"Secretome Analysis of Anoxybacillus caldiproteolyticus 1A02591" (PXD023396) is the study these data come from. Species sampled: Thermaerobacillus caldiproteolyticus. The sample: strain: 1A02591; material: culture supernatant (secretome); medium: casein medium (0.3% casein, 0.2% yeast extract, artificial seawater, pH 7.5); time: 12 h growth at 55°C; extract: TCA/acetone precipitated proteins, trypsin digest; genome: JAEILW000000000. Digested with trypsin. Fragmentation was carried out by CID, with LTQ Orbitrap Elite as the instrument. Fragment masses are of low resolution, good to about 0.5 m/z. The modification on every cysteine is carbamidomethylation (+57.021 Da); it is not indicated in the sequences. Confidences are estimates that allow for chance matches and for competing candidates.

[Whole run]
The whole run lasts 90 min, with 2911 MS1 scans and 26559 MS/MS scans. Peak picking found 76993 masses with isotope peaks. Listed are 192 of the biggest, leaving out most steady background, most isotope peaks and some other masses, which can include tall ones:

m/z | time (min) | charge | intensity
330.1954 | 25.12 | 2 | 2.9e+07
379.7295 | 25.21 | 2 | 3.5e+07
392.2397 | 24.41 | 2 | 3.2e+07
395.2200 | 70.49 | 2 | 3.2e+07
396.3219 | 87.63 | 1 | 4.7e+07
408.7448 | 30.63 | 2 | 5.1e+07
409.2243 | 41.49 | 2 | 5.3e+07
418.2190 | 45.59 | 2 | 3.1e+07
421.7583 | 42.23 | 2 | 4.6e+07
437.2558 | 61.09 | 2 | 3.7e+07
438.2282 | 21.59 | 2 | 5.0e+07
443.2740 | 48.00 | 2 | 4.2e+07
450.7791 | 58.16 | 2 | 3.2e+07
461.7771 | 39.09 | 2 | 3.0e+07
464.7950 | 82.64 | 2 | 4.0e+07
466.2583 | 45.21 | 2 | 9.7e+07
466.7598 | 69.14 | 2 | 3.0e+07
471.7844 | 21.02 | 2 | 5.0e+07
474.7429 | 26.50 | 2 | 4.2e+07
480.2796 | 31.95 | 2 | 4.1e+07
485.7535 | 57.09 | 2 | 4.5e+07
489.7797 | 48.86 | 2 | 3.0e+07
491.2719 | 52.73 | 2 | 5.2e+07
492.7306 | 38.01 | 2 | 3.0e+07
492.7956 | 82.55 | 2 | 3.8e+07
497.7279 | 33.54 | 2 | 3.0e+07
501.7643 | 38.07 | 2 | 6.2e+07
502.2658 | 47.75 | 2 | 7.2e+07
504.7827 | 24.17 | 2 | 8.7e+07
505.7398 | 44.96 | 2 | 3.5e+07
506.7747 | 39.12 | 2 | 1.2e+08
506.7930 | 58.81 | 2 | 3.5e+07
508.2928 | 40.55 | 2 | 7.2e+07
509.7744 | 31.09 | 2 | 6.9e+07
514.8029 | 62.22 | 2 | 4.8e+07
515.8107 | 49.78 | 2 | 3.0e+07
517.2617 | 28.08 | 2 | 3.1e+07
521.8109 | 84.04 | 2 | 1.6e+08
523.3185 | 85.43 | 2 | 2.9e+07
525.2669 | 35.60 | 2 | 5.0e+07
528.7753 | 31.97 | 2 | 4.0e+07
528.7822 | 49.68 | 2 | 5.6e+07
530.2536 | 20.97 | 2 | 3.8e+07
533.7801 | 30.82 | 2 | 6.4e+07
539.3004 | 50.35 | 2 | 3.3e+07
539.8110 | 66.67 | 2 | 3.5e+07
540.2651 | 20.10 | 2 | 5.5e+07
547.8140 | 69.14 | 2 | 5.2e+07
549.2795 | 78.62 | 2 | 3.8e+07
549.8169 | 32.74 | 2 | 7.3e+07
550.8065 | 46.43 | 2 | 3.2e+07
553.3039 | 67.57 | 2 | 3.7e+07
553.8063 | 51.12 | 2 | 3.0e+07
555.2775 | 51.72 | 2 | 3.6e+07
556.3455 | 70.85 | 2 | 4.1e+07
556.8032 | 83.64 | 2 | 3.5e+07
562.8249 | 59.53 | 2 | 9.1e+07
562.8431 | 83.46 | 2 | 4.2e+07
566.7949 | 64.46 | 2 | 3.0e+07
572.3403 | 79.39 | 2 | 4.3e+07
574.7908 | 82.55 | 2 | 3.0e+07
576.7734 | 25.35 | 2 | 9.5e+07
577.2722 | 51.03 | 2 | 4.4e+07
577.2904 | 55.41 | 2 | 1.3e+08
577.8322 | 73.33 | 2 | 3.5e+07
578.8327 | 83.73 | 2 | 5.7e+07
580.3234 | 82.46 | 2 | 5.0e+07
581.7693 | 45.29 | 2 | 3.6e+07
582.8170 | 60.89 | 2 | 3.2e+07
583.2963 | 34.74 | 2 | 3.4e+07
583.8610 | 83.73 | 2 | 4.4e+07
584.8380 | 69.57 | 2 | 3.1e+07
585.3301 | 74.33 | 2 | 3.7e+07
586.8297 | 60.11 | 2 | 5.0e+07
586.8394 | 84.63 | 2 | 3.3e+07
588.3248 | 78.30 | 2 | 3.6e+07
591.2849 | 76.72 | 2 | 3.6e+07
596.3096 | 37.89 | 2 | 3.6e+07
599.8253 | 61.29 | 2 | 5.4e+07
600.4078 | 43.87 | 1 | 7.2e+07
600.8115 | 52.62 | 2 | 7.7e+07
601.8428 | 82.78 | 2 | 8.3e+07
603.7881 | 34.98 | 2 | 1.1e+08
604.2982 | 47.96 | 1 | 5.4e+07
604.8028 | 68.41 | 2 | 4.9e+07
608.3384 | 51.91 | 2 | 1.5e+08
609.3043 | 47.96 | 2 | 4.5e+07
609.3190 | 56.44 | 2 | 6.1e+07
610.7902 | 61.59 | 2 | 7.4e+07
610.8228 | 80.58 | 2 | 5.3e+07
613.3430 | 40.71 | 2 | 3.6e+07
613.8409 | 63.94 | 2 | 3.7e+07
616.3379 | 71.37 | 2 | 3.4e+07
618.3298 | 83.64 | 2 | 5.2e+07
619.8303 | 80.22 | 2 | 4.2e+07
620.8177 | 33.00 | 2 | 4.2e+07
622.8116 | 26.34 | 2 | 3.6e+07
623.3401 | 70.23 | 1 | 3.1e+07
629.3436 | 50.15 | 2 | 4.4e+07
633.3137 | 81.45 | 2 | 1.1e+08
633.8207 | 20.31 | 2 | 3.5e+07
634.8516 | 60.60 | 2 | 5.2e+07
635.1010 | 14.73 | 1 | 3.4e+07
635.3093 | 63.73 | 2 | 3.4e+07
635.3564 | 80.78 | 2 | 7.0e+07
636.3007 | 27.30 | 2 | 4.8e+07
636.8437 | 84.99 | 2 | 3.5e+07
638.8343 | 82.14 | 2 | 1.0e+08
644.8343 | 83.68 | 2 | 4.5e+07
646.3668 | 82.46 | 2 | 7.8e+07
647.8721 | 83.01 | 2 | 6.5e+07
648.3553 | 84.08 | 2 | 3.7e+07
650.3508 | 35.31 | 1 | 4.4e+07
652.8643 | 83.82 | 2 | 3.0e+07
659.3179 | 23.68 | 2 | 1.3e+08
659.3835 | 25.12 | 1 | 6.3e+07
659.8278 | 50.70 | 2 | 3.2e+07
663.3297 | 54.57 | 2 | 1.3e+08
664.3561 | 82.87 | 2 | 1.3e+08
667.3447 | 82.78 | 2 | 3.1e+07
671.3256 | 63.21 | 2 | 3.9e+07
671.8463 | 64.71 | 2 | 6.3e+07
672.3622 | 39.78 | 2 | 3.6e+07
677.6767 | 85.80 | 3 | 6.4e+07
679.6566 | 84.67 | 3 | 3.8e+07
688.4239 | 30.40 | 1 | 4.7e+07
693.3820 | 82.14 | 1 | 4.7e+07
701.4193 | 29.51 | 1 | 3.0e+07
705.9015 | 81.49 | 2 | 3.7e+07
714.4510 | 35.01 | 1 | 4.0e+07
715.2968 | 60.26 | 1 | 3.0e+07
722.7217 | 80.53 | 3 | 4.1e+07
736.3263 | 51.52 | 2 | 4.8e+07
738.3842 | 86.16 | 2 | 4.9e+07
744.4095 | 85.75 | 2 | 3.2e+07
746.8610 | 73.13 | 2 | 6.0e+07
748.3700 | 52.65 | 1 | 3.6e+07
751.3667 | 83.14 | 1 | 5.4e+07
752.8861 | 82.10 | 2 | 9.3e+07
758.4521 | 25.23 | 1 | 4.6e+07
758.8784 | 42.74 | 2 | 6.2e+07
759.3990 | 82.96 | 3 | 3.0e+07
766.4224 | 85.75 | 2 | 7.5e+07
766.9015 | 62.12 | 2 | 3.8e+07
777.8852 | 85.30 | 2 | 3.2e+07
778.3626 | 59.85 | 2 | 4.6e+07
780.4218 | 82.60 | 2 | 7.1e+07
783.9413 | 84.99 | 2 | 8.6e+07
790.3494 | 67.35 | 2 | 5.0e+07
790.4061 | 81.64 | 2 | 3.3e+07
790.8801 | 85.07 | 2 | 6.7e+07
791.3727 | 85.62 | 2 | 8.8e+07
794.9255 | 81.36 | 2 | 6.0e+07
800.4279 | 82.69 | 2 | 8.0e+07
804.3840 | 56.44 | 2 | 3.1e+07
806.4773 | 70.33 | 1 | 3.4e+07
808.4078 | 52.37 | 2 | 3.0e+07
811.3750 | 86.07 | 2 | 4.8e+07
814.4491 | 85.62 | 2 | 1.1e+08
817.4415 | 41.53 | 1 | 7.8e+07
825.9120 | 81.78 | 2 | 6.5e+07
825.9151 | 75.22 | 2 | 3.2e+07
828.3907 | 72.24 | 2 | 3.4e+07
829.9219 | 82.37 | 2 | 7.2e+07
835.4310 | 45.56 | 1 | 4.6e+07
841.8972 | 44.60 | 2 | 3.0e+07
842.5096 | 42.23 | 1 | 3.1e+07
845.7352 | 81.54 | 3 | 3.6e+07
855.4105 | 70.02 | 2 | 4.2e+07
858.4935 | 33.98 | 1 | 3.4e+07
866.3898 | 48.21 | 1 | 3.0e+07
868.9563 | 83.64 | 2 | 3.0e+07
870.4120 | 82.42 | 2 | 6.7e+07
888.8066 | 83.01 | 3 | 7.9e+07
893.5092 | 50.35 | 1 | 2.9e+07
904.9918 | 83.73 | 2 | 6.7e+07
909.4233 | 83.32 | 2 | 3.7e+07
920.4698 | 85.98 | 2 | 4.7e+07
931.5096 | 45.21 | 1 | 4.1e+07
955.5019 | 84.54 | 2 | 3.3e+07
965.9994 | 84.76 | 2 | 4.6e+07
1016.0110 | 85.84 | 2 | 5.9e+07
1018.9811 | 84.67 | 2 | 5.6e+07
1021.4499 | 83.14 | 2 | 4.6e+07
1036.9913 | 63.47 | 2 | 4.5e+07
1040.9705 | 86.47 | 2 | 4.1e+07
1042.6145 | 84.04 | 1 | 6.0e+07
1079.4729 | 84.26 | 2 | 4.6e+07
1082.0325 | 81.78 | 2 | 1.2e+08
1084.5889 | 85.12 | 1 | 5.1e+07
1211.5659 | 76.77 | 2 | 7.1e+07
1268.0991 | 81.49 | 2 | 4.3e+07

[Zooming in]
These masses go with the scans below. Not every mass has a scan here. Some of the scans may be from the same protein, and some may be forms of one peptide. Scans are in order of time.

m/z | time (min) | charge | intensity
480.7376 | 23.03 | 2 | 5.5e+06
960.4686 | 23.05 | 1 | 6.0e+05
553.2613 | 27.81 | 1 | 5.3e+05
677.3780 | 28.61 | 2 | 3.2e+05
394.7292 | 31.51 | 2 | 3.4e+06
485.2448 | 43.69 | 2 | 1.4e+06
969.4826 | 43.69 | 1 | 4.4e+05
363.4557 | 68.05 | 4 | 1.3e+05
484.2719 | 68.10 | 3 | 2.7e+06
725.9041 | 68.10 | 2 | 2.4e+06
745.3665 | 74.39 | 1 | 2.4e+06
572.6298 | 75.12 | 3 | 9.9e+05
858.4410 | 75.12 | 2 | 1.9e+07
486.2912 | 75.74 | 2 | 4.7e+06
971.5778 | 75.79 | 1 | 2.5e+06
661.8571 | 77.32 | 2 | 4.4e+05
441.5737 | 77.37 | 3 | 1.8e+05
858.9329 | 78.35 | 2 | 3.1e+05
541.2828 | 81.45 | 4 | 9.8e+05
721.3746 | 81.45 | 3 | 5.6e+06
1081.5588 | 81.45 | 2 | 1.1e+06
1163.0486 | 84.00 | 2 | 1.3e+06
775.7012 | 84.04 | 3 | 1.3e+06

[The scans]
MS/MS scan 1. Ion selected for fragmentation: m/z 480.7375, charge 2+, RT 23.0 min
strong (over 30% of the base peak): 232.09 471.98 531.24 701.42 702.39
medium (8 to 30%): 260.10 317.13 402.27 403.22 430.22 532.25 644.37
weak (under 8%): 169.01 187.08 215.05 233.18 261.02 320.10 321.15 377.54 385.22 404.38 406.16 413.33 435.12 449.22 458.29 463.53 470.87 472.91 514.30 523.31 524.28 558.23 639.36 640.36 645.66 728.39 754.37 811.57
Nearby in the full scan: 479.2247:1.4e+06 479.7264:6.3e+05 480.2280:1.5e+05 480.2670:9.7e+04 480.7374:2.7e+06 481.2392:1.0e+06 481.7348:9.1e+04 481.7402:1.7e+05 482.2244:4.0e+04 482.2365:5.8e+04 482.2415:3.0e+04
Possible identities:
#1 CVGIQNNR (0.99)
Assigned peaks:
| m/z | ion |
|---|---|
| 701.42 | y6 |
| 471.98 | parent-H2O^2 |
| 232.09 | a2 |
| 531.24 | y4 |
| 702.39 | y6 iso1 |
| 260.10 | b2 |
| 430.22 | b4 |
| 317.13 | b3 |
| 403.22 | y3 |
| 532.25 | y4 iso1 |
| 644.37 | y5 |
| 402.27 | a4 |
| 385.22 | y3-H2O |
| 558.23 | b5 |
| 404.38 | y3 iso1 |
| 514.30 | y4-NH3 |

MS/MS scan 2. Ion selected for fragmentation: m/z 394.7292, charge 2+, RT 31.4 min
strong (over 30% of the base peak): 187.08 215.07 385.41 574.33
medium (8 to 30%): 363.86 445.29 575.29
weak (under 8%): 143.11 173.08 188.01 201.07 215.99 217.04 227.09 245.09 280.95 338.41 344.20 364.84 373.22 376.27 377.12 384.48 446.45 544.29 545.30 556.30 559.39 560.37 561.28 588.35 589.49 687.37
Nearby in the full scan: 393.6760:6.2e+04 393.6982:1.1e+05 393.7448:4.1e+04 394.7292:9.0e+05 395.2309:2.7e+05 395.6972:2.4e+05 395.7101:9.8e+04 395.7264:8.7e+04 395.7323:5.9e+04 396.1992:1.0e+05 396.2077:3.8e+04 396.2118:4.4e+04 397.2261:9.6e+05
Possible identities:
#1 TLEGQLK (0.60)
#2 other (0.40)
Assigned peaks:
| m/z | ion |
|---|---|
| 574.33 | y5 |
| 187.08 | a2 |
| 385.41 | parent-H2O^2 |
| 215.07 | b2 |
| 575.29 | y5 iso1 |
| 445.29 | y4 |
| 344.20 | b3 |
| 446.45 | y4 iso1 |

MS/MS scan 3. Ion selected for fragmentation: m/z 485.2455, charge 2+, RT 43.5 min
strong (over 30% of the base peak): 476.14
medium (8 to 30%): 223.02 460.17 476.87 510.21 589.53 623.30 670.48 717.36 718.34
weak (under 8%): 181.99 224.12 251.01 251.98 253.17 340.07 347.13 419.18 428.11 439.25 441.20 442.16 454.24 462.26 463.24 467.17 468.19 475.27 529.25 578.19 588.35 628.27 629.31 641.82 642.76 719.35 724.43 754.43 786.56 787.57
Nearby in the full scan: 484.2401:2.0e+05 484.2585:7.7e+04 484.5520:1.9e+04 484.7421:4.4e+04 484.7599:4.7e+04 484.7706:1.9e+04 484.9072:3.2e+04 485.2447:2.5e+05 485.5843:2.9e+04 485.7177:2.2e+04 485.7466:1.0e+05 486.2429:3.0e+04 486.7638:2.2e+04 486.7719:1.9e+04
Possible identities:
#1 GGTMLYTAR (0.95)
Assigned peaks:
| m/z | ion |
|---|---|
| 476.14 | parent-H2O^2 |
| 510.21 | y4 |
| 623.30 | y5 |
| 460.17 | b5 |
| 442.16 | b5-H2O |
| 754.43 | y6 |
| 724.43 | b7 |

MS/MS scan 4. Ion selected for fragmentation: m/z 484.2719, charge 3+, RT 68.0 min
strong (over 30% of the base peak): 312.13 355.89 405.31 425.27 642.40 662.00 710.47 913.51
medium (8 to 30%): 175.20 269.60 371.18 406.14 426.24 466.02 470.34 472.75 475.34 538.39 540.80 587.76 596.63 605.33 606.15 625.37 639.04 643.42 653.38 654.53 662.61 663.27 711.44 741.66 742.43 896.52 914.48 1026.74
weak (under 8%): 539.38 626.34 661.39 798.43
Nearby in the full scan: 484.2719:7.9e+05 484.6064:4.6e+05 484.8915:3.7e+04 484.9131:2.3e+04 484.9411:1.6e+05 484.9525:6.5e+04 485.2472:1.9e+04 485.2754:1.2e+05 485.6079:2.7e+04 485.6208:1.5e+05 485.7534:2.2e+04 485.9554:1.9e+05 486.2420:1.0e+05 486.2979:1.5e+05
Possible identities:
#1 KLEVGDVGDIIHR (0.99)
Assigned peaks:
| m/z | ion |
|---|---|
| 425.27 | y3 |
| 662.00 | y12^2 |
| 642.40 | b6 |
| 405.31 | y7^2 |
| 710.47 | y6 |
| 355.89 | y6^2 |
| 312.13 | y2 |
| 913.51 | b9 |
| 643.42 | b6 iso1 |
| 605.33 | y11^2 |
| 538.39 | y4 |
| 653.38 | y5 |
| 625.37 | b6-NH3 |
| 540.80 | y10^2 |
| 914.48 | b9 iso1 |
| 426.24 | y3 iso1 |
| 371.18 | b3 or b7^2 |
| 711.44 | y6 iso1 |
| 654.53 | y5 iso1 |
| 639.04 | b12^2 |
| 896.52 | b9-NH3 |
| 470.34 | b4 |
| 175.20 | y1 |
| 539.38 | y4 iso1 |
| 798.43 | b8 |
| 626.34 | b6-NH3 iso1 |

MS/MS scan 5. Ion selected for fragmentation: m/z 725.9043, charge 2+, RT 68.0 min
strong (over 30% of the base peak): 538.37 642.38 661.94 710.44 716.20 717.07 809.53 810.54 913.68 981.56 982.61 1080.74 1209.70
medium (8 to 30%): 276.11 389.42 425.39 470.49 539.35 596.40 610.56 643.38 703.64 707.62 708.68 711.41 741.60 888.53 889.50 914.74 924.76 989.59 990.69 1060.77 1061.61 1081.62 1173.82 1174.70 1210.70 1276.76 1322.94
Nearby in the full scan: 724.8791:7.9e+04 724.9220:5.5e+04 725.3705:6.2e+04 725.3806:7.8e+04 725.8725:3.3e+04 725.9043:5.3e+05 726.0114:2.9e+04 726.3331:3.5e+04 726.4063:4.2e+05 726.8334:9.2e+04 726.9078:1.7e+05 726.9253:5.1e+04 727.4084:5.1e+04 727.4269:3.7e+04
Same neutral mass as scan 4, at another charge and at about the same time. The peaks in common include scan 4's b4, b6, b9, y3, y4, y6 and y12^2.
Possible identities:
#1 KLEVGDVGDIIHR (0.99)
Assigned peaks:
| m/z | ion |
|---|---|
| 809.53 | y7 |
| 981.56 | y9 |
| 538.37 | y4 |
| 710.44 | y6 |
| 1080.74 | y10 |
| 642.38 | b6 |
| 982.61 | y9 iso1 |
| 810.54 | y7 iso1 |
| 661.94 | y12^2 |
| 1209.70 | y11 |
| 913.68 | b9 |
| 1081.62 | y10 iso1 |
| 711.41 | y6 iso1 |
| 924.76 | y8 |
| 1322.94 | y12 |
| 539.35 | y4 iso1 |
| 643.38 | b6 iso1 |
| 1276.76 | b12 |
| 1210.70 | y11 iso1 |
| 914.74 | b9 iso1 |
| 470.49 | b4 |
| 596.40 | y11-H2O^2 |
| 425.39 | y3 |
| 741.60 | b7 |

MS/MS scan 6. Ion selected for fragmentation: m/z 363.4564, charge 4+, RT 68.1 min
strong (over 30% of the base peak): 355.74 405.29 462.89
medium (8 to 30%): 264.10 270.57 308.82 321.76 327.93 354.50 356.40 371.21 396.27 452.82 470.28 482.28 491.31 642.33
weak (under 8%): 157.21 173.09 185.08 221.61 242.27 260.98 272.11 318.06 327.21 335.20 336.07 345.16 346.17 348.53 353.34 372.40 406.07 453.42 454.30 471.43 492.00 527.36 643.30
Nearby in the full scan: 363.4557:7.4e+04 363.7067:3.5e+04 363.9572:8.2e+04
Same neutral mass as scan 4, in a different charge state and at about the same time. Shared peaks include that scan's b4, b6, y6^2 and y7^2.
Possible identities:
#1 KLEVGDVGDIIHR (0.99)
Assigned peaks:
| m/z | ion |
|---|---|
| 355.74 | y6^2 |
| 462.89 | y8^2 |
| 405.29 | y7^2 |
| 642.33 | b6 |
| 470.28 | b4 |
| 321.76 | b6^2 |
| 491.31 | y9^2 |
| 270.57 | y7^3 |
| 396.27 | y7-H2O^2 |
| 327.93 | y9^3 |
| 371.21 | b3 or b7^2 |
| 482.28 | y9-H2O^2 |
| 264.10 | b5^2 |
| 308.82 | y8^3 |
| 643.30 | b6 iso1 |
| 527.36 | b5 |
| 471.43 | b4 iso1 |
| 242.27 | b2 |

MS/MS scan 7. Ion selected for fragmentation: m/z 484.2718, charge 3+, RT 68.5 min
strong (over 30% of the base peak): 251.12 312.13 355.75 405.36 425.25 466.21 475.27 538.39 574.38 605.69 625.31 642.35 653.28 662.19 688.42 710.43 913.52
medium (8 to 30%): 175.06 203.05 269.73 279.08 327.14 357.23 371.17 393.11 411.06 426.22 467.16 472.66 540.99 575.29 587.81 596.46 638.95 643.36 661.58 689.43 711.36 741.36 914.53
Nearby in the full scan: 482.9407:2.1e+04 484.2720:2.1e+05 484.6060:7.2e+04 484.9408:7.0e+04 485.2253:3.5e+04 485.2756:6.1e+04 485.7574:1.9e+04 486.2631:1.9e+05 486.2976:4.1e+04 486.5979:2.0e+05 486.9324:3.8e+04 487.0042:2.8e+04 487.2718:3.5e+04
The same precursor as scan 4. Shared peaks include that scan's y4, y5, y6, y6^2, y7^2, y10^2, y11^2 and y12^2.
Possible identities:
#1 KLEVGDVGDIIHR (0.99)
Assigned peaks:
| m/z | ion |
|---|---|
| 425.25 | y3 |
| 405.36 | y7^2 |
| 662.19 | y12^2 |
| 642.35 | b6 |
| 605.69 | y11^2 |
| 710.43 | y6 |
| 312.13 | y2 |
| 355.75 | y6^2 |
| 653.28 | y5 |
| 913.52 | b9 |
| 538.39 | y4 |
| 426.22 | y3 iso1 |
| 596.46 | y11-H2O^2 |
| 540.99 | y10^2 |
| 643.36 | b6 iso1 |
| 638.95 | b12^2 |
| 741.36 | b7 |
| 711.36 | y6 iso1 |
| 269.73 | y4^2 |
| 914.53 | b9 iso1 |
| 175.06 | y1 |
| 371.17 | b3 or b7^2 |

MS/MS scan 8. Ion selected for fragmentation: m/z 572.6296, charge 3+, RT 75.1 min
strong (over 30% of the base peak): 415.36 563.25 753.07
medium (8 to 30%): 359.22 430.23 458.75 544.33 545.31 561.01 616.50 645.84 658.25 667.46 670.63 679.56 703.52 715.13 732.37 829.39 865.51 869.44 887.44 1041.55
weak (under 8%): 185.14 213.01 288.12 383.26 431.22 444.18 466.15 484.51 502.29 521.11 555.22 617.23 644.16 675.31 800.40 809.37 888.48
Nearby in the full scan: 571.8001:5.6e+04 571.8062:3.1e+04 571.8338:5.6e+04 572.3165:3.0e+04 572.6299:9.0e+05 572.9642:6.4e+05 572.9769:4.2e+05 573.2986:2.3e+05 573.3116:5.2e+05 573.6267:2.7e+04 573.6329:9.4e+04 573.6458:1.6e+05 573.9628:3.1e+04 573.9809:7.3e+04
Possible identities:
#1 IGVLTSGGDSPGMNAAIR (0.99)
Assigned peaks:
| m/z | ion |
|---|---|
| 415.36 | y8^2 |
| 544.33 | y5 |
| 679.56 | b15^2 |
| 359.22 | y3 |
| 887.44 | b10 |
| 430.23 | y4 |
| 715.13 | b16^2 or y15-H2O^2 |
| 667.46 | y14^2 or b8-H2O |
| 829.39 | y8 |
| 1041.55 | b12 |
| 545.31 | y5 iso1 |
| 869.44 | b10-H2O |
| 732.37 | y7 |
| 458.75 | y9^2 |
| 658.25 | y14-H2O^2 or y6-NH3 |
| 800.40 | b9 |
| 675.31 | y6 |
| 444.18 | b10^2 |
| 888.48 | b10 iso1 |
| 383.26 | b4 |
| 521.11 | b12^2 |
| 288.12 | y2 |

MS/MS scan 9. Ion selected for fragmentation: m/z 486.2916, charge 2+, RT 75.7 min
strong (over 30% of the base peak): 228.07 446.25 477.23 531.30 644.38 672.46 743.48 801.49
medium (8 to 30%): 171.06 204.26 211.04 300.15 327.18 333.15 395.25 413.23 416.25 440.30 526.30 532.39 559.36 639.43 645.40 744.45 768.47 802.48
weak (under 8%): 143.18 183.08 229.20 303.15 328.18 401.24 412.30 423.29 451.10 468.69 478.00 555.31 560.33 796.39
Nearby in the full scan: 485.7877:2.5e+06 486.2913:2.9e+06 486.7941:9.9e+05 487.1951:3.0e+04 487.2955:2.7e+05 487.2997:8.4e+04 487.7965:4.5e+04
Possible identities:
#1 AVELLLEGK (0.99)
Assigned peaks:
| m/z | ion |
|---|---|
| 801.49 | y7 |
| 477.23 | parent-H2O^2 |
| 672.46 | y6 |
| 446.25 | y4 |
| 559.36 | y5 |
| 802.48 | y7 iso1 |
| 639.43 | b6 |
| 526.30 | b5 |
| 333.15 | y3 |
| 171.06 | b2 |
| 413.23 | b4 |
| 768.47 | b7 |
| 300.15 | b3 |
| 395.25 | b4-H2O |
| 204.26 | y2 |
| 143.18 | a2 |
| 401.24 | y7^2 |
| 560.33 | y5 iso1 |

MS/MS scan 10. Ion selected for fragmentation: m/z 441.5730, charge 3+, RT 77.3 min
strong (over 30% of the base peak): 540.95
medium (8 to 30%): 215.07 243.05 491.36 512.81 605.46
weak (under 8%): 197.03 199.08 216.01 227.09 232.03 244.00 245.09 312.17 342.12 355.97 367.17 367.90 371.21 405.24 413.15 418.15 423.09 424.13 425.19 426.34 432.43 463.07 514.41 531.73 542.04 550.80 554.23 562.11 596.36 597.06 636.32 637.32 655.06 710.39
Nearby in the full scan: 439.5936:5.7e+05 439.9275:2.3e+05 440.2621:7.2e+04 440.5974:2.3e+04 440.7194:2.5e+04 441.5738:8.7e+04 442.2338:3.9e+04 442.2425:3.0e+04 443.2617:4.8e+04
Compared with scan 7, this peptide measures about 128.10 Da lighter. The peaks in common include scan 7's y3, y7^2, y10^2 and y11^2.
Possible identities:
#1 LEVGDVGDIIHR (0.99)
Assigned peaks:
| m/z | ion |
|---|---|
| 540.95 | y10^2 |
| 243.05 | b2 |
| 491.36 | y9^2 |
| 215.07 | a2 |
| 605.46 | y11^2 |
| 405.24 | y7^2 |
| 425.19 | y3 |
| 342.12 | b3 |
| 636.32 | y5-NH3 |

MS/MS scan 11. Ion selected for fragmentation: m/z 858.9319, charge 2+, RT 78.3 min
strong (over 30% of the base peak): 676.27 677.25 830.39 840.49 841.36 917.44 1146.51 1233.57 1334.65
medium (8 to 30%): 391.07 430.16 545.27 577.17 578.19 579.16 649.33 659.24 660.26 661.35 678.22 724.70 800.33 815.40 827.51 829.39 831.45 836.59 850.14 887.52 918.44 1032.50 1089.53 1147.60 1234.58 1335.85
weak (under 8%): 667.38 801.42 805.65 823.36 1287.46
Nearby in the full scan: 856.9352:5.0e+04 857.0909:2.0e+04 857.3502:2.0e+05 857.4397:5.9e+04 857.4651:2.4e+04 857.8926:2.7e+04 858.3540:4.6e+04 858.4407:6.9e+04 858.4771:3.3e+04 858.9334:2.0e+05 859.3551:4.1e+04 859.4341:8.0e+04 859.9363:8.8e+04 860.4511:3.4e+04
Against scan 8, this peptide measures about 0.98 Da heavier. Recurring here: scan 8's b9, b10 and y4.
Possible identities:
#1 IGVLTSGGDSPGMN(deam)AAIR (0.98)
Assigned peaks:
| m/z | ion |
|---|---|
| 830.39 | y8 |
| 1146.51 | y12 |
| 1233.57 | y13 |
| 917.44 | y9 |
| 676.27 | y6 |
| 1334.65 | y14 |
| 831.45 | y8 iso1 |
| 1147.60 | y12 iso1 |
| 1234.58 | y13 iso1 |
| 1089.53 | y11 |
| 800.33 | b9 |
| 850.14 | parent-H2O^2 |
| 430.16 | y4 |
| 545.27 | y5 |
| 1032.50 | y10 |
| 918.44 | y9 iso1 |
| 887.52 | b10 |
| 667.38 | b8-H2O |
| 1287.46 | b14 |
| 801.42 | b9 iso1 |

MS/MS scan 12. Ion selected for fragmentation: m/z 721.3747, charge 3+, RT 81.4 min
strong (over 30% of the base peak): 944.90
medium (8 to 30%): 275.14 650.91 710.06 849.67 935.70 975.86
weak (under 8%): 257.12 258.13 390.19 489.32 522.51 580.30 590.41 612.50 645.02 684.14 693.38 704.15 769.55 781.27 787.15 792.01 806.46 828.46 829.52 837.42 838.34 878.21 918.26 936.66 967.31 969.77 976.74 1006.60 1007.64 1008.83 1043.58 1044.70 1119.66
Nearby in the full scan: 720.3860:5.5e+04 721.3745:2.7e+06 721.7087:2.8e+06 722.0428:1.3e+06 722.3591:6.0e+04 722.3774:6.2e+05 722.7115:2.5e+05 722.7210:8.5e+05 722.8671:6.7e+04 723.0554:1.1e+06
Possible identities:
#1 LVDHDIIEALSQTHTVDQK (0.99)
Assigned peaks:
| m/z | ion |
|---|---|
| 944.90 | b17^2 |
| 975.86 | y17^2 |
| 935.70 | b17-H2O^2 or b8 |
| 275.14 | y2 |
| 650.91 | y17^3 |
| 849.67 | y15^2 |
| 1006.60 | b9 |
| 828.46 | y7 |
| 918.26 | y16^2 |
| 1119.66 | b10 |
| 806.46 | b7 |
| 1043.58 | y9 |
| 787.15 | b14^2 |
| 693.38 | b6 |
| 590.41 | y5 |
| 1007.64 | b9 iso1 |
| 829.52 | y7 iso1 |
| 390.19 | y3 |
| 580.30 | b5 |
| 837.42 | b15^2 |
| 489.32 | y4 |
| 792.01 | y14^2 |
| 1044.70 | y9 iso1 |

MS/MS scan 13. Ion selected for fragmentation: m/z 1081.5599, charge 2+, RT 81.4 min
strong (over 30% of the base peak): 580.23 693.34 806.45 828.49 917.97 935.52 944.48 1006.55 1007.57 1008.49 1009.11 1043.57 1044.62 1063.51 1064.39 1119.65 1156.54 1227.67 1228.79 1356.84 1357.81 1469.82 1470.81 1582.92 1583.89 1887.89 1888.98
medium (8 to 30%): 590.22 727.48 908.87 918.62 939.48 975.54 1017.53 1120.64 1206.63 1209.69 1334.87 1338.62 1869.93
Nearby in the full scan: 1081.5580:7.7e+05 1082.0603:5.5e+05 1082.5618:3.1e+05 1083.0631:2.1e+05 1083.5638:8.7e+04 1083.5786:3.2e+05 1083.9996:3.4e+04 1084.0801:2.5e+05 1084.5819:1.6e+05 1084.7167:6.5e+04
The same neutral mass as scan 12, in a different charge state and at about the same time. The peaks in common include scan 12's b9, b10, b17^2, y5, y7, y9, y16^2 and y17^2.
Possible identities:
#1 LVDHDIIEALSQTHTVDQK (0.99)
Assigned peaks:
| m/z | ion |
|---|---|
| 935.52 | b8 |
| 1043.57 | y9 |
| 1227.67 | y11 |
| 1006.55 | b9 |
| 1469.82 | y13 |
| 1356.84 | y12 |
| 1888.98 | b17 iso1 |
| 917.97 | y16^2 |
| 1887.89 | b17 |
| 1119.65 | b10 |
| 580.23 | b5 |
| 806.45 | b7 |
| 693.34 | b6 |
| 944.48 | b17^2 |
| 1044.62 | y9 iso1 |
| 1470.81 | y13 iso1 |
| 828.49 | y7 |
| 1228.79 | y11 iso1 |
| 1357.81 | y12 iso1 |
| 1156.54 | y10 |
| 1582.92 | y14 |
| 1007.57 | b9 iso1 |
| 1583.89 | y14 iso1 |
| 1120.64 | b10 iso1 |
| 727.48 | y6 |
| 975.54 | y17^2 |
| 1334.87 | b12 |
| 939.48 | y8-NH3 |
| 1338.62 | y12-H2O |
| 1869.93 | b17-H2O |
| 590.22 | y5 |
| 1206.63 | b11 |
| 1209.69 | y11-H2O |

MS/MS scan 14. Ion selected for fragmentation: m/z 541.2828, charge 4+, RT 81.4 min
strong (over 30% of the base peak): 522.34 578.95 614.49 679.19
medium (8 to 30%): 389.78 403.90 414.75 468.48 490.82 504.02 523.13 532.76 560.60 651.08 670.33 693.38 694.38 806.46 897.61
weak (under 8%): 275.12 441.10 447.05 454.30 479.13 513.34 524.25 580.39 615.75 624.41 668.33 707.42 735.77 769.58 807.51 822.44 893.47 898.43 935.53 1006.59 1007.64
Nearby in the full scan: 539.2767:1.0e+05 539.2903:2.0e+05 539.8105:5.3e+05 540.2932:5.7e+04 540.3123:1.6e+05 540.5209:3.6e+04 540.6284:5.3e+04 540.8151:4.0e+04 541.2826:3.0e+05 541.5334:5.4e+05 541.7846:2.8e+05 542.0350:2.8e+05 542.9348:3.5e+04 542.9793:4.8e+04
Same neutral mass as scan 12, in a different charge state and at about the same time. Shared peaks include scan 12's b5, b6, b7, b9, y2 and y17^3.
Possible identities:
#1 LVDHDIIEALSQTHTVDQK (0.99)
Assigned peaks:
| m/z | ion |
|---|---|
| 679.19 | y12^2 |
| 614.49 | y11^2 |
| 522.34 | y9^2 |
| 578.95 | y10^2 |
| 693.38 | b6 |
| 504.02 | b9^2 |
| 670.33 | y12-NH3^2 or y12-H2O^2 |
| 468.48 | b8^2 |
| 806.46 | b7 |
| 651.08 | y17^3 |
| 490.82 | y13^3 |
| 403.90 | b7^2 |
| 694.38 | b6 iso1 |
| 414.75 | y7^2 |
| 560.60 | b10^2 |
| 1006.59 | b9 |
| 807.51 | b7 iso1 |
| 275.12 | y2 |
| 935.53 | b8 |
| 513.34 | y9-H2O^2 |
| 580.39 | b5 |
| 1007.64 | b9 iso1 |

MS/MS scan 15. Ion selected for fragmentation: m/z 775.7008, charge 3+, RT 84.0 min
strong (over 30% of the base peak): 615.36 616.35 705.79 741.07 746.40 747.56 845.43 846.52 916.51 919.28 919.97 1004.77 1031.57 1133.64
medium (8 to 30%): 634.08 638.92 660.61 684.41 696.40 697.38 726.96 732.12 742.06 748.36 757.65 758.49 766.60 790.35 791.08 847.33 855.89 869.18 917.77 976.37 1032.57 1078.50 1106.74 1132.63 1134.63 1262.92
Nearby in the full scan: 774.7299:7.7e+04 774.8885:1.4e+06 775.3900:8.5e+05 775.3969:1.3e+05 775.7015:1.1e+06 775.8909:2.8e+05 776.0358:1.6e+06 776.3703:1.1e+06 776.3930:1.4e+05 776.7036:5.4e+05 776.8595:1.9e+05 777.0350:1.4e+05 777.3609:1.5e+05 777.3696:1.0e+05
Possible identities:
#1 IGFGLTGSHCTYDAVMPEIEK (0.99)
Assigned peaks:
| m/z | ion |
|---|---|
| 746.40 | y6 |
| 615.36 | y5 |
| 705.79 | b13^2 |
| 741.07 | b14^2 |
| 845.43 | y7 |
| 1004.77 | y18^2 |
| 1031.57 | y9 |
| 747.56 | y6 iso1 |
| 919.28 | y16^2 |
| 616.35 | y5 iso1 |
| 916.51 | y8 |
| 846.52 | y7 iso1 |
| 1032.57 | y9 iso1 |
| 869.18 | y15^2 |
| 1106.74 | y20^2 |
| 790.35 | b15^2 |
| 855.89 | b16^2 |
| 976.37 | y17^2 |
| 696.40 | b13-H2O^2 |
| 638.92 | b12-H2O^2 |

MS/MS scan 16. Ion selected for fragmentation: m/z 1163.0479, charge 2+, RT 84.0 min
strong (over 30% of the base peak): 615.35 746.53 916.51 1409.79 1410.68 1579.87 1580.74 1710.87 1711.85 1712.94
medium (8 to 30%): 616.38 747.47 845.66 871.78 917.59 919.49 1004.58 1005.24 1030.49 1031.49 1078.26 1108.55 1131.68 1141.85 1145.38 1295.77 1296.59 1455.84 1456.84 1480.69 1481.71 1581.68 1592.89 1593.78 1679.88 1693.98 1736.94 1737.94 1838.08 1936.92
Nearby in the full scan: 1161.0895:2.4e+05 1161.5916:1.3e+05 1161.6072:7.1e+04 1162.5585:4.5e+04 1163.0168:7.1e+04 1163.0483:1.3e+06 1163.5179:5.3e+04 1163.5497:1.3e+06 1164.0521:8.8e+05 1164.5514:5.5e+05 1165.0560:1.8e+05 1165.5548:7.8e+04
The same neutral mass as scan 15, at another charge and at about the same time. Shared peaks include scan 15's y5, y6, y7, y8, y16^2 and y18^2.
Possible identities:
#1 IGFGLTGSHCTYDAVMPEIEK (0.99)
Assigned peaks:
| m/z | ion |
|---|---|
| 1710.87 | b16 |
| 1711.85 | b16 iso1 |
| 615.35 | y5 |
| 916.51 | y8 |
| 1579.87 | b15 |
| 1580.74 | b15 iso1 |
| 1409.79 | b13 |
| 746.53 | y6 |
| 1410.68 | b13 iso1 |
| 1295.77 | y11 |
| 616.38 | y5 iso1 |
| 1078.26 | y19^2 |
| 1592.89 | y13 |
| 1455.84 | y12 |
| 1736.94 | y15 |
| 917.59 | y8 iso1 |
| 747.47 | y6 iso1 |
| 1456.84 | y12 iso1 |
| 1030.49 | b10 |
| 1296.59 | y11 iso1 |
| 1480.69 | b14 |
| 1004.58 | y18^2 |
| 1679.88 | y14 |
| 1737.94 | y15 iso1 |
| 1131.68 | b11 |
| 1481.71 | b14 iso1 |
| 919.49 | y16^2 |
| 1593.78 | y13 iso1 |
| 1936.92 | b18 |
| 845.66 | y7 |
| 1838.08 | y16 |

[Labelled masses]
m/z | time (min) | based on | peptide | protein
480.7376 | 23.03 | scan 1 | CVGIQNNR | pfkA
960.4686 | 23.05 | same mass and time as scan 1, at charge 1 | CVGIQNNR | pfkA
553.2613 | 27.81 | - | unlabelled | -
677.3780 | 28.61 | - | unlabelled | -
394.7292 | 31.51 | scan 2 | TLEGQLK (uncertain) | pfkA, if the peptide is right
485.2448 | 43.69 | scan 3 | GGTMLYTAR | pfkA
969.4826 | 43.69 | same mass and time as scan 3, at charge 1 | GGTMLYTAR | pfkA
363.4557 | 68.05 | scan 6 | KLEVGDVGDIIHR | pfkA
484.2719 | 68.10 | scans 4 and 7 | KLEVGDVGDIIHR | pfkA
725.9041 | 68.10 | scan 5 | KLEVGDVGDIIHR | pfkA
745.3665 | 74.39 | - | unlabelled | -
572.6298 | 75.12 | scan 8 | IGVLTSGGDSPGMNAAIR | pfkA
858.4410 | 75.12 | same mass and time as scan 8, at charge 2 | IGVLTSGGDSPGMNAAIR | pfkA
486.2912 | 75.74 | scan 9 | AVELLLEGK | pfkA
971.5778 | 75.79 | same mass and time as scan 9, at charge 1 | AVELLLEGK | pfkA
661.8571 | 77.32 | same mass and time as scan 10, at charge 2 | LEVGDVGDIIHR | pfkA
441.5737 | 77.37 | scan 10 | LEVGDVGDIIHR | pfkA
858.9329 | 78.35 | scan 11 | IGVLTSGGDSPGMN(deam)AAIR | pfkA
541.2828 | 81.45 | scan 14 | LVDHDIIEALSQTHTVDQK | pfkA
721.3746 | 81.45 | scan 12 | LVDHDIIEALSQTHTVDQK | pfkA
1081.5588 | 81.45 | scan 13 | LVDHDIIEALSQTHTVDQK | pfkA
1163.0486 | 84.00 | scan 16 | IGFGLTGSHCTYDAVMPEIEK | Dipicolinate synthase subunit B (A0A7W0BZB1)
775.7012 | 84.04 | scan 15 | IGFGLTGSHCTYDAVMPEIEK | Dipicolinate synthase subunit B (A0A7W0BZB1)

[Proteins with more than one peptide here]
- Scans 1, 3, 4, 5, 6, 7, 8, 9, 10, 11, 12, 13 and 14: 7 peptides of ATP-dependent 6-phosphofructokinase (pfkA, A0A7W0BXP1, Thermaerobacillus caldiproteolyticus). These scans cover residues 4-21, 51-72, 271-279 and 283-309 of its 319 residues. Scan 2 may belong here too.